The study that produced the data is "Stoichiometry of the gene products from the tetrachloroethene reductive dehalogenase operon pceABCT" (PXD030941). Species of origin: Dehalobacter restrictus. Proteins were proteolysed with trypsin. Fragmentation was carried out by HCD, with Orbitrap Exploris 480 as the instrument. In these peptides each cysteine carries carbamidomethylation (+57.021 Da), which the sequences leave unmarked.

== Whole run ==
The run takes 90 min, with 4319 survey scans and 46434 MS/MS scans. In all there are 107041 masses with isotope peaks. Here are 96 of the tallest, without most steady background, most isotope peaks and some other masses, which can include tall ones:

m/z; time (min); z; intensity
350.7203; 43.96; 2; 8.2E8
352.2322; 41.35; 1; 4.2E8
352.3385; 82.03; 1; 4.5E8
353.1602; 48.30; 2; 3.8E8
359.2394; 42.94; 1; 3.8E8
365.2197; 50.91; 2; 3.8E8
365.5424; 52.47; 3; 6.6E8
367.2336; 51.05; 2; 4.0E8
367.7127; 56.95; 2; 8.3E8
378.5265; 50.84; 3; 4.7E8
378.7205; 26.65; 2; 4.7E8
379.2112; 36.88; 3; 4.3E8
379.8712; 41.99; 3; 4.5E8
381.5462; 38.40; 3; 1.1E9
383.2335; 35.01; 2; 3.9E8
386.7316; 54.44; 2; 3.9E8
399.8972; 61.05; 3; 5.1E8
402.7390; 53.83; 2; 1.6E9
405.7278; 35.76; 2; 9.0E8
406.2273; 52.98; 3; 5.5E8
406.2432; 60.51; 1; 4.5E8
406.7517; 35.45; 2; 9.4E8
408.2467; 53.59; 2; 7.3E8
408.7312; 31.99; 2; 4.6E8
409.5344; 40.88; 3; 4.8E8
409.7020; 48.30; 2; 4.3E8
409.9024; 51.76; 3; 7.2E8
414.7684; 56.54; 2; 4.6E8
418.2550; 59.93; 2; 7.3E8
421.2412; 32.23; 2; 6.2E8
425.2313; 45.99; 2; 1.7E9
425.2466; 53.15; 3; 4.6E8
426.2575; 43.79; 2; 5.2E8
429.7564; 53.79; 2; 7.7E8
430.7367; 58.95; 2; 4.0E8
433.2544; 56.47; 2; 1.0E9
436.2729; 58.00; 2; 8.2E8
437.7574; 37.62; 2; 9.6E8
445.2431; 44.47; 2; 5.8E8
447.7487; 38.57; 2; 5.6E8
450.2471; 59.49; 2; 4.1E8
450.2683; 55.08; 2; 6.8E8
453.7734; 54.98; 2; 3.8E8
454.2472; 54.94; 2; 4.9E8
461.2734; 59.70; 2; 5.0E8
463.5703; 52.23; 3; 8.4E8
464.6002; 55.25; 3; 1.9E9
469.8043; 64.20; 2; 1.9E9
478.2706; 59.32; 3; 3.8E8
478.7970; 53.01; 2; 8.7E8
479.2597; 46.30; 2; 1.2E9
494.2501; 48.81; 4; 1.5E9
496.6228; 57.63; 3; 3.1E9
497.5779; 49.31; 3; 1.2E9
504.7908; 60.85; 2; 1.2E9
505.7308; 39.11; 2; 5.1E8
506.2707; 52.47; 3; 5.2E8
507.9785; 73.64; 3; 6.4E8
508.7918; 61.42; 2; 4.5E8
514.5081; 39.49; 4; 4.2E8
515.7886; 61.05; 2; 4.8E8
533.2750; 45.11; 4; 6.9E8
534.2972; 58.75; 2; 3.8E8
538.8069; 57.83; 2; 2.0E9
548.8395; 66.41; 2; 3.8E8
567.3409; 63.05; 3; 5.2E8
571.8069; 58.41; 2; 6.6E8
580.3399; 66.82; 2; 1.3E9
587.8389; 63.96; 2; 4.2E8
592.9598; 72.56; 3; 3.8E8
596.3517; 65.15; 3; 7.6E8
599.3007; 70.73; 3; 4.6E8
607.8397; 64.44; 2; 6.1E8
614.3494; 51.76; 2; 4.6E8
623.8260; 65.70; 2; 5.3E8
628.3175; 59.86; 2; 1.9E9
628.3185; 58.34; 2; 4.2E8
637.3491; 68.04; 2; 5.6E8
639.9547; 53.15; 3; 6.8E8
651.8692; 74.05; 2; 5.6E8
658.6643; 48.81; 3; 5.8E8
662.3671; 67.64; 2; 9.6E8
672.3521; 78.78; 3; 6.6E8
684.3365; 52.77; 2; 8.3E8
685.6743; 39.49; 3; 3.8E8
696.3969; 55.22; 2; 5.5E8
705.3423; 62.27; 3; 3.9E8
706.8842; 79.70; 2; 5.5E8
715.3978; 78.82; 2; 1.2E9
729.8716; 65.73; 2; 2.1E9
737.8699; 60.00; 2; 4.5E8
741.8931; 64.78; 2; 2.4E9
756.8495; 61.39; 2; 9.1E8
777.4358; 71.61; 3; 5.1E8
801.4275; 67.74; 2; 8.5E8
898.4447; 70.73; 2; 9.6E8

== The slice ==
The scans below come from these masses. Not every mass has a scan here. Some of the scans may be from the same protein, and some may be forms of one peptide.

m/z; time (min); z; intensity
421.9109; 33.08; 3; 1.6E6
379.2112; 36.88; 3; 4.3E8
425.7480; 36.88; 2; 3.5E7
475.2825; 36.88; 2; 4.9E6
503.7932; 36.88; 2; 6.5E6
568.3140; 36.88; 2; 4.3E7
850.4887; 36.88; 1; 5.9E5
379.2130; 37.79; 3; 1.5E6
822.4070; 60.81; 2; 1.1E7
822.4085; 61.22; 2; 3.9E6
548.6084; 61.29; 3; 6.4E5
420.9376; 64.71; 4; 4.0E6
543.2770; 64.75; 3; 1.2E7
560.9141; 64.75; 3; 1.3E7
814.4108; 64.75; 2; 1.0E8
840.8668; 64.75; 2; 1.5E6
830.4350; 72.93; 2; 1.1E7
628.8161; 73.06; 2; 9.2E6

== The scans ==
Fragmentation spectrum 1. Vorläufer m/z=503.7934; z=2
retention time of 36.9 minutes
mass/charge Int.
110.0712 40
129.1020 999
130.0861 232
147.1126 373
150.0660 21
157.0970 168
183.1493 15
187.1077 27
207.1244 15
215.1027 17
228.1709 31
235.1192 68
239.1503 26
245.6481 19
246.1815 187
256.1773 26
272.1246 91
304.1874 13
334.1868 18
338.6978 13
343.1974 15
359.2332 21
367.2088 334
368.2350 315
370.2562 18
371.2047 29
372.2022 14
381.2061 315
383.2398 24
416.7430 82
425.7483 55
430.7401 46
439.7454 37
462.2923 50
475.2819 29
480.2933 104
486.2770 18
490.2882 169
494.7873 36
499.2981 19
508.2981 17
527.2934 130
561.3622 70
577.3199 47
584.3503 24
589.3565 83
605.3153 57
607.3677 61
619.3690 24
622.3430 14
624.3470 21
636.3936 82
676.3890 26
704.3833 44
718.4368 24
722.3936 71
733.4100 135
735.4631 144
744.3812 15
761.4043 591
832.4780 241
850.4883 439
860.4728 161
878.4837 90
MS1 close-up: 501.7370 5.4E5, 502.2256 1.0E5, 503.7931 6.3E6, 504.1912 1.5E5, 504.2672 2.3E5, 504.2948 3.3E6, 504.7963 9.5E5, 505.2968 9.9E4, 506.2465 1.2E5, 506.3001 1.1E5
Fragment ions: y1 = 147.1126, y2 = 246.1815, y3 = 383.2398, y4 = 480.2933, y5 = 636.3936, y6 = 735.4631, y6++ = 368.2350, y7 = 850.4883, y7++ = 425.7483, y8++ = 475.2819, b2 = 157.0970, b3 = 272.1246, b5 = 527.2934, b6 = 624.3470, b7 = 761.4043, b7++ = 381.2061, b8 = 860.4728, b8++ = 430.7401, y1-NH3 = 130.0861, y2-H2O = 228.1709, y5-NH3 = 619.3690, y6-NH3 = 718.4368, y7-H2O = 832.4780, y7-H2O++ = 416.7430, b7-NH3 = 744.3812, b7-H2O++ = 372.2022, a2 = 129.1020, a5 = 499.2981, a7 = 733.4100, parent-H2O++ = 494.7873, VD-CO internal = 187.1077, PH-CO internal = 207.1244, VD internal = 215.1027, PH internal = 235.1192, VR internal = 256.1773, PHV internal = 334.1868, DVR internal = 371.2047, VRPH internal = 490.2882, immonium H = 110.0712
Peptide call: GVDVRPHVK (0.99)

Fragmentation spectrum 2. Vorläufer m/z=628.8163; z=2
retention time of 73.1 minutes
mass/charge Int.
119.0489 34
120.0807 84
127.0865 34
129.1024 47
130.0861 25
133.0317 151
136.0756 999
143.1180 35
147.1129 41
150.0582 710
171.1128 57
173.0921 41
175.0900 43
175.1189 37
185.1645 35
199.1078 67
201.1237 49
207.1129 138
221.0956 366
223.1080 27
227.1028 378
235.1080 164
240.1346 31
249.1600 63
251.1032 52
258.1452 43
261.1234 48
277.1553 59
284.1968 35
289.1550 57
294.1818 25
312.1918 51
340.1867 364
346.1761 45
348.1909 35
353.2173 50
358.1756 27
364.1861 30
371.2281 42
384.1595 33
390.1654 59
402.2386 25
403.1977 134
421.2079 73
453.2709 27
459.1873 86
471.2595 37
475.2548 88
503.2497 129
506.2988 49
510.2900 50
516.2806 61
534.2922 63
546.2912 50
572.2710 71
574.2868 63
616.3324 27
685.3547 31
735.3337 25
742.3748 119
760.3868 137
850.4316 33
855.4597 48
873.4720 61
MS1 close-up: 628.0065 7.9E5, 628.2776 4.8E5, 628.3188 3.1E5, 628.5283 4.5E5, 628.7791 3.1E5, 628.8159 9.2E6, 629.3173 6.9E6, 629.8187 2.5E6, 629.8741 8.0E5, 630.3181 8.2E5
Fragment ions: y1 = 150.0582, y2 = 221.0956, y3 = 384.1595, b2 = 171.1128, b3 = 284.1968, b4 = 371.2281, b5 = 534.2922, b7 = 760.3868, b8 = 873.4720, b4-H2O = 353.2173, b5-H2O = 516.2806, b7-H2O = 742.3748, b8-H2O = 855.4597, a2 = 143.1180, a5 = 506.2988, PE-CO internal = 199.1078, IS internal = 201.1237, YA-CO internal = 207.1129, SY-CO internal = 223.1080, PE internal = 227.1028, YA internal = 235.1080, GIS-H2O internal = 240.1346, IY-CO internal = 249.1600, SY internal = 251.1032, GIS internal = 258.1452, YP internal = 261.1234, IY internal = 277.1553, PEI internal = 340.1867, ISY-H2O internal = 346.1761, IYA internal = 348.1909, ISY internal = 364.1861, YPE internal = 390.1654, GISY internal = 421.2079, YPEI internal = 503.2497, PEIYA internal = 574.2868, immonium Y = 136.0756
Peptide call: LGISYPEIYAM (0.99)

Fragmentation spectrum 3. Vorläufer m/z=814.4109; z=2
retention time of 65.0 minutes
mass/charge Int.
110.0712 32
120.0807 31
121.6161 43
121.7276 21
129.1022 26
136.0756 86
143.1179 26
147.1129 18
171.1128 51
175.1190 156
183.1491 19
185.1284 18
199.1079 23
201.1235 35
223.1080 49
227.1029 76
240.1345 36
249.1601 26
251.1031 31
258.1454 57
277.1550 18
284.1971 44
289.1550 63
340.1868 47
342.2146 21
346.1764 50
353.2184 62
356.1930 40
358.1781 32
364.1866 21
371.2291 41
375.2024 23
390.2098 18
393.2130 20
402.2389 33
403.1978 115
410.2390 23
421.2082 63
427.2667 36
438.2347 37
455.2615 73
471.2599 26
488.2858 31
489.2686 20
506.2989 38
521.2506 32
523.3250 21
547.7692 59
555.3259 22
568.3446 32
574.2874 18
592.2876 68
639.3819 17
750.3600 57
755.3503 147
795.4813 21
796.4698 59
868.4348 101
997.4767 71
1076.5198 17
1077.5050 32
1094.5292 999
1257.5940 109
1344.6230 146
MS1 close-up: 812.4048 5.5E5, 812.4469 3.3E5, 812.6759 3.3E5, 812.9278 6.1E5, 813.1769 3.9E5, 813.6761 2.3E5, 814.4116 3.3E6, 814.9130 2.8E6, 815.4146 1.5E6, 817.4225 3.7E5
Compared with scan 2, this peptide measures about 371.19 Da heavier. The peaks in common include scan 2's b2, b3 and b4. Moved by the same mass: scan 2's y1 to 521.2506 (y4 here), y2 to 592.2876 (y5 here), y3 to 755.3503 (y6 here).
Fragment ions: y1 = 175.1190, y3 = 390.2098, y4 = 521.2506, y5 = 592.2876, y6 = 755.3503, y7 = 868.4348, y8 = 997.4767, y9 = 1094.5292, y9++ = 547.7692, y10 = 1257.5940, y11 = 1344.6230, b2 = 171.1128, b3 = 284.1971, b4 = 371.2291, y9-H2O = 1076.5198, y9-NH3 = 1077.5050, b4-H2O = 353.2184, a2 = 143.1179, PE-CO internal = 199.1079, IS internal = 201.1235, SY-CO internal = 223.1080, PE internal = 227.1029, GIS-H2O internal = 240.1345, IY-CO internal = 249.1601, SY internal = 251.1031, GIS internal = 258.1454, IY internal = 277.1550, PEI internal = 340.1868, ISY-H2O internal = 346.1764, ISY internal = 364.1866, GISY internal = 421.2082, PEIYA internal = 574.2874, immonium Y = 136.0756
Peptide call: LGISYPEIYAMQSR (0.99)

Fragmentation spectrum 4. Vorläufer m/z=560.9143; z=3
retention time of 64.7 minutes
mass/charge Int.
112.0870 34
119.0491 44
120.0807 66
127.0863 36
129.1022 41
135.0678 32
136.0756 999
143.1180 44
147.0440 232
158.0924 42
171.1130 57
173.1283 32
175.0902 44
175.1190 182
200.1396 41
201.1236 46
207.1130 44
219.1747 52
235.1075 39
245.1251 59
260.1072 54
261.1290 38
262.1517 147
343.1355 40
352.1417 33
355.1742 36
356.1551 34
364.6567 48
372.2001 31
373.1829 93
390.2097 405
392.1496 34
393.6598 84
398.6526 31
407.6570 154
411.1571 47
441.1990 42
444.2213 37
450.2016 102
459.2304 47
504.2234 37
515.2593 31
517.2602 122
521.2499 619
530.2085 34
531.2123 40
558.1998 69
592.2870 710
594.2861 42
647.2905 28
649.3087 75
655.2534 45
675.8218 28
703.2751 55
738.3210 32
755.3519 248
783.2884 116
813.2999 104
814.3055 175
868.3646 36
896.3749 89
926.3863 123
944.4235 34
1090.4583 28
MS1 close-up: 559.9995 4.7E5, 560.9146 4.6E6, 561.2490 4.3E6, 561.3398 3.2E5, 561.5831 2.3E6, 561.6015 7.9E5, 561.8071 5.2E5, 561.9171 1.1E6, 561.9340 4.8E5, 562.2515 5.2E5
Compared with scan 3, this peptide measures about 52.91 Da heavier. The peaks in common include scan 3's b2, y1, y3, y4, y5 and y6.
Fragment ions: y1 = 175.1190, y2 = 262.1517, y3 = 390.2097, y4 = 521.2499, y4++ = 261.1290, y5 = 592.2870, y6 = 755.3519, b2 = 171.1130, b7 = 813.2999, b8 = 926.3863, y1-NH3 = 158.0924, y2-NH3 = 245.1251, y3-H2O = 372.2001, y3-NH3 = 373.1829, y4-NH3 = 504.2234, y6-NH3 = 738.3210, a2 = 143.1180, IS-CO internal = 173.1283, IS internal = 201.1236, YA-CO internal = 207.1130, YA internal = 235.1075, MQ internal = 260.1072, immonium R-NH3 = 112.0870, immonium Y = 136.0756
Peptide call: LGISYPEIYAMQSR, carrying an iron(III) ion in place of three protons (+52.911 Da) at an undetermined site (0.90)

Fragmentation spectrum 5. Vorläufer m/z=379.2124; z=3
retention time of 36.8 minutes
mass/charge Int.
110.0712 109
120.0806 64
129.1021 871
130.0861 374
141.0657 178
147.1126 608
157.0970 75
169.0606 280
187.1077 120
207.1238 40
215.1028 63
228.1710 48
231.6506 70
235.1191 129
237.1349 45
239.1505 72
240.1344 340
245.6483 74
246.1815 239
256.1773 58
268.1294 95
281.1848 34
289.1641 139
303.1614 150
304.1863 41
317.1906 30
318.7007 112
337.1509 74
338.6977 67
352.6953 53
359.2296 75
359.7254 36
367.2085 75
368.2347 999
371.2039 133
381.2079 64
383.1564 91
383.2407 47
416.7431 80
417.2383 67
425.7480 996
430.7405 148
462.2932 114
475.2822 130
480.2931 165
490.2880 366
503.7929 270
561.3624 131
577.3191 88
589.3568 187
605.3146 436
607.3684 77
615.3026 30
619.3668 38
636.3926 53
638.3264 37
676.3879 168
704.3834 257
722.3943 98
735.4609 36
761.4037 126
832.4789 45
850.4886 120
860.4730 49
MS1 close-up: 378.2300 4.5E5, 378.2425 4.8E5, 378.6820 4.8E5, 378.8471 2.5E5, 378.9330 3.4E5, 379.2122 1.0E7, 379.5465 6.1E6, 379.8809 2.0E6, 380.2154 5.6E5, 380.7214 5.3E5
Compared with scan 1, the neutral mass is about 129.04 Da heavier. The two peak together, so the shorter may have broken off the longer in the ion source. The peaks in common include scan 1's y3, y4, y5, y6, y6++, y7, y7++ and y8++.
Fragment ions: y1 = 147.1126, y2 = 246.1815, y3 = 383.2407, y4 = 480.2931, y5 = 636.3926, y5++ = 318.7007, y6 = 735.4609, y6++ = 368.2347, y7 = 850.4886, y7++ = 425.7480, y8++ = 475.2822, y8+++ = 317.1906, y9++ = 503.7929, y1-H2O = 129.1021, y1-NH3 = 130.0861, y2-H2O = 228.1710, y5-NH3 = 619.3668, y6-NH3++ = 359.7254, y7-H2O = 832.4789, y7-H2O++ = 416.7431, y7-NH3++ = 417.2383, b2-H2O = 169.0606, b3-H2O = 268.1294, b4-H2O = 383.1564, b6-H2O = 638.3264, GV internal = 157.0970, VD-CO internal = 187.1077, PH-CO internal = 207.1238, VD internal = 215.1028, PH internal = 235.1191, HV internal = 237.1349, VR internal = 256.1773, DVR internal = 371.2039, VRPH internal = 490.2880, immonium H = 110.0712
Peptide call: EGVDVRPHVK (0.99)

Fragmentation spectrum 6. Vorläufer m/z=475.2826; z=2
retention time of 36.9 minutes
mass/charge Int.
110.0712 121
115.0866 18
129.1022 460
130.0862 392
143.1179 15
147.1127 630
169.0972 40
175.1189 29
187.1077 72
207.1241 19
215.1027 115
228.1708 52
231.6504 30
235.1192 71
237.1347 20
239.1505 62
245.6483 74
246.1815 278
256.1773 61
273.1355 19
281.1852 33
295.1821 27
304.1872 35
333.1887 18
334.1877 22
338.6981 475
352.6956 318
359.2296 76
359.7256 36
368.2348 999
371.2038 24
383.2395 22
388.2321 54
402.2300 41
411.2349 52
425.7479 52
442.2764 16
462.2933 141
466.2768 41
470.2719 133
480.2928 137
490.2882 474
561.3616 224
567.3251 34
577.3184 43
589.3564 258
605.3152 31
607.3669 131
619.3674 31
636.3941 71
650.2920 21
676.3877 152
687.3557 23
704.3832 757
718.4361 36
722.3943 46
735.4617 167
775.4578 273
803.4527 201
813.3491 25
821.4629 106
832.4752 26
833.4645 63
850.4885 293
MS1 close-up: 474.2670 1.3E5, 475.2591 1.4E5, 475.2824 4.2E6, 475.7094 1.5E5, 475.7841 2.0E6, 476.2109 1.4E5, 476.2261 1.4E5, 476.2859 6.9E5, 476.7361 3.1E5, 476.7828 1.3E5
Compared with scan 1, the neutral mass is about 57.02 Da lighter. The two peak together, so the shorter may have broken off the longer in the ion source. Shared peaks include that scan's y2, y3, y4, y5, y6, y6++, y7 and y7++. Shifted by that mass, divided by the ion's charge: that scan's b3 to 215.1027 (b2 here), b5 to 470.2719 (b4 here), b6 to 567.3251 (b5 here), b7 to 704.3832 (b6 here), b7++ to 352.6956 (b6++ here).
Fragment ions: y1 = 147.1127, y2 = 246.1815, y3 = 383.2395, y4 = 480.2928, y5 = 636.3941, y6 = 735.4617, y6++ = 368.2348, y7 = 850.4885, y7++ = 425.7479, b2 = 215.1027, b4 = 470.2719, b5 = 567.3251, b6 = 704.3832, b6++ = 352.6956, b7 = 803.4527, b7++ = 402.2300, y1-H2O = 129.1022, y1-NH3 = 130.0862, y2-H2O = 228.1708, y5-NH3 = 619.3674, y6-NH3 = 718.4361, y6-NH3++ = 359.7256, y7-H2O = 832.4752, y7-NH3 = 833.4645, b6-NH3 = 687.3557, a2 = 187.1077, a4 = 442.2764, a6 = 676.3877, a7 = 775.4578, parent-H2O++ = 466.2768, PH-CO internal = 207.1241, PH internal = 235.1192, HV internal = 237.1347, VR internal = 256.1773, PHV internal = 334.1877, DVR internal = 371.2038, VRPH internal = 490.2882, immonium H = 110.0712
Peptide call: VDVRPHVK (0.99)

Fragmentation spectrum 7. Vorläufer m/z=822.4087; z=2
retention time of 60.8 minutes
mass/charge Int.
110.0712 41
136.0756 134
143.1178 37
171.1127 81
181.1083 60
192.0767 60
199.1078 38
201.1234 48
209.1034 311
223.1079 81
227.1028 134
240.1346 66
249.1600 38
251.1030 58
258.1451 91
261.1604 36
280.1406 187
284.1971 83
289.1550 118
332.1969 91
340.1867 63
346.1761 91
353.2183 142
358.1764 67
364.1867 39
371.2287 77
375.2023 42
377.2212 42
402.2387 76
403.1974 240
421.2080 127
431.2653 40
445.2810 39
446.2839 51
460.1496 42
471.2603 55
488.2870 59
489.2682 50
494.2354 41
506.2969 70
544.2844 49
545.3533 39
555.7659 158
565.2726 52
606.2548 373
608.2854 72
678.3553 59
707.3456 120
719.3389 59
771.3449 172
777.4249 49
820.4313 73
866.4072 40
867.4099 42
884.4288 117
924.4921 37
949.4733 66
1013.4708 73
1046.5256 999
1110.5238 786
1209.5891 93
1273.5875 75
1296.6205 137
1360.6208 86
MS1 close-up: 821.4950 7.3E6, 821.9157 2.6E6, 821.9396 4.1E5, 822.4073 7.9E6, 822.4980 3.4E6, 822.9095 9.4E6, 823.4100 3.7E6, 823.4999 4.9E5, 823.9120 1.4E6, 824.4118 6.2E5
Compared with scan 3, this peptide measures about 16.00 Da heavier. Shared peaks include scan 3's b2, b3 and b4. Shifted by that mass: that scan's y5 to 608.2854, y6 to 771.3449, y7 to 884.4288, y8 to 1013.4708, y9 to 1110.5238.
Fragment ions: y5 = 608.2854, y6 = 771.3449, y7 = 884.4288, y8 = 1013.4708, y9 = 1110.5238, y9++ = 555.7659, y10 = 1273.5875, y11 = 1360.6208, b2 = 171.1127, b3 = 284.1971, b4 = 371.2287, y5-CH4SO = 544.2844, y6-CH4SO = 707.3456, y7-CH4SO = 820.4313, y7-NH3 = 867.4099, y8-CH4SO = 949.4733, y9-CH4SO = 1046.5256, y10-CH4SO = 1209.5891, y11-CH4SO = 1296.6205, b4-H2O = 353.2183, a2 = 143.1178, GIS-H2O internal = 240.1346, GIS internal = 258.1451, PEI internal = 340.1867, ISY-H2O internal = 346.1761, ISY internal = 364.1867, GISY internal = 421.2080, immonium Y = 136.0756
Peptide call: LGISYPEIYAM(+15.99)QSR (0.99)

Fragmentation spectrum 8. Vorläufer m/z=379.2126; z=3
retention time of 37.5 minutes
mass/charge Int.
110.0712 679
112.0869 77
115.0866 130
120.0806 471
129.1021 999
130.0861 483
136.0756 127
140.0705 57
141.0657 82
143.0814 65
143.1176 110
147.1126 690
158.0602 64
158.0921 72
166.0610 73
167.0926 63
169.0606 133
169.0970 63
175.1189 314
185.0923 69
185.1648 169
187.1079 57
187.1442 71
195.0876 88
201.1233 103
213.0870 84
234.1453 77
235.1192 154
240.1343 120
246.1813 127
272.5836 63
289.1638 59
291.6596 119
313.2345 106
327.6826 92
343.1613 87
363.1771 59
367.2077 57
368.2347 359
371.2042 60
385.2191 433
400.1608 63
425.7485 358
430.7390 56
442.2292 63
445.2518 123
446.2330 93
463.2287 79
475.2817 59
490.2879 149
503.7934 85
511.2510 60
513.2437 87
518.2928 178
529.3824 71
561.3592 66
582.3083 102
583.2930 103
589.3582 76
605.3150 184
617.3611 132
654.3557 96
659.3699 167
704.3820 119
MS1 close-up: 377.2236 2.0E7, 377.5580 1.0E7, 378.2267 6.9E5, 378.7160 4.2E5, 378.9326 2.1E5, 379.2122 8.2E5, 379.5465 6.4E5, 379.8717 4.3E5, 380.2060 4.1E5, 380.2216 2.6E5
Same precursor as scan 5. The peaks in common include that scan's y1, y2, y6++, y7++, y8++ and y9++.
Fragment ions: y1 = 147.1126, y2 = 246.1813, y6++ = 368.2347, y7++ = 425.7485, y8++ = 475.2817, y9++ = 503.7934, y1-H2O = 129.1021, y1-NH3 = 130.0861, b2-H2O = 169.0606, DVR internal = 371.2042, VRPH internal = 490.2879, immonium H = 110.0712, immonium R-NH3 = 112.0869
Peptide call: EGVDVRPHVK (0.99)

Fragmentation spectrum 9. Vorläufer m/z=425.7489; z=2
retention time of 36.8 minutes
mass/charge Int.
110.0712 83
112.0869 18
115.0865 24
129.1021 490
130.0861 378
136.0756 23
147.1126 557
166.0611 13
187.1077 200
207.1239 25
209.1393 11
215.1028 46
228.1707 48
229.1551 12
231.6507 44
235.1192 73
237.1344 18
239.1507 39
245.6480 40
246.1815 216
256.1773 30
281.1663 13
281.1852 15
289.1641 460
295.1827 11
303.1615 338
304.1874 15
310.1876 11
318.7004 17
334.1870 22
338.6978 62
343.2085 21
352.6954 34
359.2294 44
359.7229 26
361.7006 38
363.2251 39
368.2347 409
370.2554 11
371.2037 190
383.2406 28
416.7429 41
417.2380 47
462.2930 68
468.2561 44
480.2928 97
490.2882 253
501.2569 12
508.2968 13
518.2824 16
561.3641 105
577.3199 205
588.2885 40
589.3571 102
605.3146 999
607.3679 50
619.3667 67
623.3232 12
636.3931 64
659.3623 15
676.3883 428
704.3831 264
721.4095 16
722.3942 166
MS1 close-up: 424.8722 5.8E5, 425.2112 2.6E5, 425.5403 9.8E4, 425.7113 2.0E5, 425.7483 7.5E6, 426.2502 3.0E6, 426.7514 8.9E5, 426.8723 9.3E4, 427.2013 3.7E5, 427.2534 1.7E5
Relative to scan 6, the neutral mass is about 99.07 Da lighter. The two peak together, so the shorter may have broken off the longer in the ion source. Shared peaks include that scan's y1, y2, y3, y4, y5 and y6++. Moved by the same mass, divided by the ion's charge: scan 6's b4 to 371.2037 (b3 here), b5 to 468.2561 (b4 here), b6 to 605.3146 (b5 here), b6++ to 303.1615 (b5++ here), b7 to 704.3831 (b6 here).
Fragment ions: y1 = 147.1126, y2 = 246.1815, y3 = 383.2406, y4 = 480.2928, y5 = 636.3931, y5++ = 318.7004, y6++ = 368.2347, b2 = 215.1028, b3 = 371.2037, b4 = 468.2561, b5 = 605.3146, b5++ = 303.1615, b6 = 704.3831, b6++ = 352.6954, y1-H2O = 129.1021, y1-NH3 = 130.0861, y2-H2O = 228.1707, y2-NH3 = 229.1551, y5-NH3 = 619.3667, y5-NH3++ = 310.1876, y6-NH3++ = 359.7229, b5-NH3 = 588.2885, a2 = 187.1077, a3 = 343.2085, a5 = 577.3199, a6 = 676.3883, parent-H2O++ = 416.7429, parent-NH3++ = 417.2380, PH-CO internal = 207.1239, HV-CO internal = 209.1393, PH internal = 235.1192, HV internal = 237.1344, VR internal = 256.1773, PHV internal = 334.1870, VRPH internal = 490.2882, immonium H = 110.0712, immonium R-NH3 = 112.0869
Peptide call: DVRPHVK (0.99)

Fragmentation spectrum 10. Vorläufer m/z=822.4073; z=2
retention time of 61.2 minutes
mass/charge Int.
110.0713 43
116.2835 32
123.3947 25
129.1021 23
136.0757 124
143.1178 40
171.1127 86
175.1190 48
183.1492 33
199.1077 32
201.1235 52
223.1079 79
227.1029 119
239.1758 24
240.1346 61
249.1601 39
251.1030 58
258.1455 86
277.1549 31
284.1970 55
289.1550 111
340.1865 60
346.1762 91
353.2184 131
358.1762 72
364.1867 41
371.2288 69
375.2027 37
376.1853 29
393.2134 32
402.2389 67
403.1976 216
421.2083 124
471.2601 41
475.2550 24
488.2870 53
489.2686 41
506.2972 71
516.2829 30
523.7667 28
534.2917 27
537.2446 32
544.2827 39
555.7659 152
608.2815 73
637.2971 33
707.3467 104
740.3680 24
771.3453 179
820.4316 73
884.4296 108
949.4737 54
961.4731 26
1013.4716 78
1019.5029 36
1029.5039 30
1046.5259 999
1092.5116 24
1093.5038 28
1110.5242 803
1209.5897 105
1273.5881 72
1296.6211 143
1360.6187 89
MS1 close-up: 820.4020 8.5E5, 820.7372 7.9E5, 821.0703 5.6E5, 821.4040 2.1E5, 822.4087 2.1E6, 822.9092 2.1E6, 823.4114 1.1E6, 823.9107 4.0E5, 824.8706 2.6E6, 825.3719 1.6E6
Same precursor as scan 7 and at about the same time. Shared peaks include that scan's y5, y6, y7, y8, y9, y9++, y10 and y11.
Fragment ions: y1 = 175.1190, y4 = 537.2446, y5 = 608.2815, y6 = 771.3453, y7 = 884.4296, y8 = 1013.4716, y9 = 1110.5242, y9++ = 555.7659, y10 = 1273.5881, y10++ = 637.2971, y11 = 1360.6187, b2 = 171.1127, b3 = 284.1970, b4 = 371.2288, b5 = 534.2917, y5-CH4SO = 544.2827, y6-CH4SO = 707.3467, y7-CH4SO = 820.4316, y8-CH4SO = 949.4737, y9-CH4SO = 1046.5259, y9-H2O = 1092.5116, y9-NH3 = 1093.5038, y9-CH4SO++ = 523.7667, y10-CH4SO = 1209.5897, y11-CH4SO = 1296.6211, b4-H2O = 353.2184, b5-H2O = 516.2829, a2 = 143.1178, a5 = 506.2972, GIS-H2O internal = 240.1346, GIS internal = 258.1455, PEI internal = 340.1865, ISY-H2O internal = 346.1762, ISY internal = 364.1867, GISY internal = 421.2083, immonium Y = 136.0757
Peptide call: LGISYPEIYAM(+15.99)QSR (0.99)

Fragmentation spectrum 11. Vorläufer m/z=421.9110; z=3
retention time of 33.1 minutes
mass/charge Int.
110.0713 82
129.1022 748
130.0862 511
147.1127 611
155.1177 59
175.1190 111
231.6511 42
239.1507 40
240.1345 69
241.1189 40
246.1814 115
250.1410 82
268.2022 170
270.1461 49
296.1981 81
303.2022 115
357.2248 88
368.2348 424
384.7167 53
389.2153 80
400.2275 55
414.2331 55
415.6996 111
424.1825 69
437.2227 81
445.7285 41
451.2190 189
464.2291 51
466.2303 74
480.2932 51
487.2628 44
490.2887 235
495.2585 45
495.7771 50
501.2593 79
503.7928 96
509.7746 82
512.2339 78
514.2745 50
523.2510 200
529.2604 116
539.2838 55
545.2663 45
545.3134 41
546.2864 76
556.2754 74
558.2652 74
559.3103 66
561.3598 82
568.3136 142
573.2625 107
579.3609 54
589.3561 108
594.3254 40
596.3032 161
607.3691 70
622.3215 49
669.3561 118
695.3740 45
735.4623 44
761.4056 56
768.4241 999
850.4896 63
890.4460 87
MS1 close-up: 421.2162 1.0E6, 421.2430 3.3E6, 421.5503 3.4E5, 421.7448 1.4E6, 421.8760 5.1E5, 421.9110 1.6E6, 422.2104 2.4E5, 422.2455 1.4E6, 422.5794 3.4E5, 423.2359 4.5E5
Relative to scan 8, this peptide measures about 128.10 Da heavier. Shared peaks include that scan's y1, y2, y6++ and y9++.
Fragment ions: y1 = 147.1127, y2 = 246.1814, y4 = 480.2932, y6 = 735.4623, y6++ = 368.2348, y7 = 850.4896, y9++ = 503.7928, y10++ = 568.3136, b4 = 414.2331, b5 = 529.2604, b9++ = 509.7746, b10++ = 559.3103, y1-H2O = 129.1022, y1-NH3 = 130.0862, b2-H2O = 240.1345, b2-NH3 = 241.1189, b5-NH3 = 512.2339, b9-NH3++ = 501.2593, VRPH internal = 490.2887, immonium H = 110.0713
Peptide call: KEGVDVRPHVK (0.99)

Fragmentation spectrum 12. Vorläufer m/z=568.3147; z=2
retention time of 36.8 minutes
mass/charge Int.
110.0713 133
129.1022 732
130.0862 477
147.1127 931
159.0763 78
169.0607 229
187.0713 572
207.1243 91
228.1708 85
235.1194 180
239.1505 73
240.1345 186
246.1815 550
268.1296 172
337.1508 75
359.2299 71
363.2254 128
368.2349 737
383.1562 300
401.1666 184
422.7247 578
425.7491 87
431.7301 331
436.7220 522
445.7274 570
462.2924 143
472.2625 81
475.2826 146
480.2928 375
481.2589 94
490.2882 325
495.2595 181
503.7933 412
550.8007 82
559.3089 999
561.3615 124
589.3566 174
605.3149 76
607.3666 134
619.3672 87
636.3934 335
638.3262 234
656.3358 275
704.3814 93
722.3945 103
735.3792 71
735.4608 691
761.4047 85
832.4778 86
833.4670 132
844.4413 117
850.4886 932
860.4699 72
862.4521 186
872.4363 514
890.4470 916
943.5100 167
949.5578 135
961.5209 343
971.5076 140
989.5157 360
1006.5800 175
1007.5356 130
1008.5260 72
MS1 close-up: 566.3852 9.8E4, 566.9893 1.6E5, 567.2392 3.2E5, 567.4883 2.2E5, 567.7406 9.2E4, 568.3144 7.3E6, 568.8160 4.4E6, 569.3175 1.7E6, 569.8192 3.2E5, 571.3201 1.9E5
Same neutral mass as scan 5, at another charge and at about the same time. Shared peaks include that scan's y4, y5, y6, y6++, y7, y7++, y8++ and y9++.
Fragment ions: y1 = 147.1127, y2 = 246.1815, y4 = 480.2928, y5 = 636.3934, y6 = 735.4608, y6++ = 368.2349, y7 = 850.4886, y7++ = 425.7491, y8 = 949.5578, y8++ = 475.2826, y9 = 1006.5800, y9++ = 503.7933, b2 = 187.0713, b4 = 401.1666, b6 = 656.3358, b8 = 890.4470, b8++ = 445.7274, b9 = 989.5157, b9++ = 495.2595, y1-H2O = 129.1022, y1-NH3 = 130.0862, y2-H2O = 228.1708, y5-NH3 = 619.3672, y7-H2O = 832.4778, y7-NH3 = 833.4670, b2-H2O = 169.0607, b3-H2O = 268.1296, b4-H2O = 383.1562, b6-H2O = 638.3262, b7-H2O = 735.3792, b8-H2O = 872.4363, b8-H2O++ = 436.7220, b9-H2O = 971.5076, a2 = 159.0763, a8 = 862.4521, a9 = 961.5209, parent-H2O++ = 559.3089, PH-CO internal = 207.1243, PH internal = 235.1194, VRPH internal = 490.2882, immonium H = 110.0713
Peptide call: EGVDVRPHVK (0.99)

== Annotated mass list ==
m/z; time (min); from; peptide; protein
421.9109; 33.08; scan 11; KEGVDVRPHVK; Pyruvate, phosphate dikinase (A0A857DGC1)
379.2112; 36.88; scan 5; EGVDVRPHVK; Pyruvate, phosphate dikinase (A0A857DGC1)
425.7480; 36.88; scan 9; DVRPHVK; Pyruvate, phosphate dikinase (A0A857DGC1)
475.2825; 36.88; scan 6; VDVRPHVK; Pyruvate, phosphate dikinase (A0A857DGC1)
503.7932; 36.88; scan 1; GVDVRPHVK; Pyruvate, phosphate dikinase (A0A857DGC1)
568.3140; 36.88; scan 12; EGVDVRPHVK; Pyruvate, phosphate dikinase (A0A857DGC1)
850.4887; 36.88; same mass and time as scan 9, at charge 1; DVRPHVK; Pyruvate, phosphate dikinase (A0A857DGC1)
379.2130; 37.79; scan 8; EGVDVRPHVK; Pyruvate, phosphate dikinase (A0A857DGC1)
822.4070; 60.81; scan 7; LGISYPEIYAM(+15.99)QSR; Pyruvate, phosphate dikinase (A0A857DGC1)
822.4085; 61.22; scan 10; LGISYPEIYAM(+15.99)QSR; Pyruvate, phosphate dikinase (A0A857DGC1)
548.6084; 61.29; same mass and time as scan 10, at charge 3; LGISYPEIYAM(+15.99)QSR; Pyruvate, phosphate dikinase (A0A857DGC1)
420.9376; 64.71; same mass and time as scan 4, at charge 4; LGISYPEIYAMQSR with an iron(III) ion in place of three protons (+52.911 Da) (unlocalised); Pyruvate, phosphate dikinase (A0A857DGC1)
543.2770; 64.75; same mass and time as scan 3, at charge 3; LGISYPEIYAMQSR; Pyruvate, phosphate dikinase (A0A857DGC1)
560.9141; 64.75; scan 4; LGISYPEIYAMQSR with an iron(III) ion in place of three protons (+52.911 Da); the site is not settled; Pyruvate, phosphate dikinase (A0A857DGC1)
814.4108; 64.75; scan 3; LGISYPEIYAMQSR; Pyruvate, phosphate dikinase (A0A857DGC1)
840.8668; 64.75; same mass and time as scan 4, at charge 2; LGISYPEIYAMQSR, carrying an iron(III) ion in place of three protons (+52.911 Da) at an undetermined site; Pyruvate, phosphate dikinase (A0A857DGC1)
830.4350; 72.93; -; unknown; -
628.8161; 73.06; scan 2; LGISYPEIYAM; Pyruvate, phosphate dikinase (A0A857DGC1)

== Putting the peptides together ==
- Scans 1, 2, 3, 4, 5, 6, 7, 8, 9, 10, 11 and 12: 7 peptides of Pyruvate, phosphate dikinase (GQ588_03370, A0A857DGC1). These scans cover residues 681-694 and 705-715 of its 887 residues.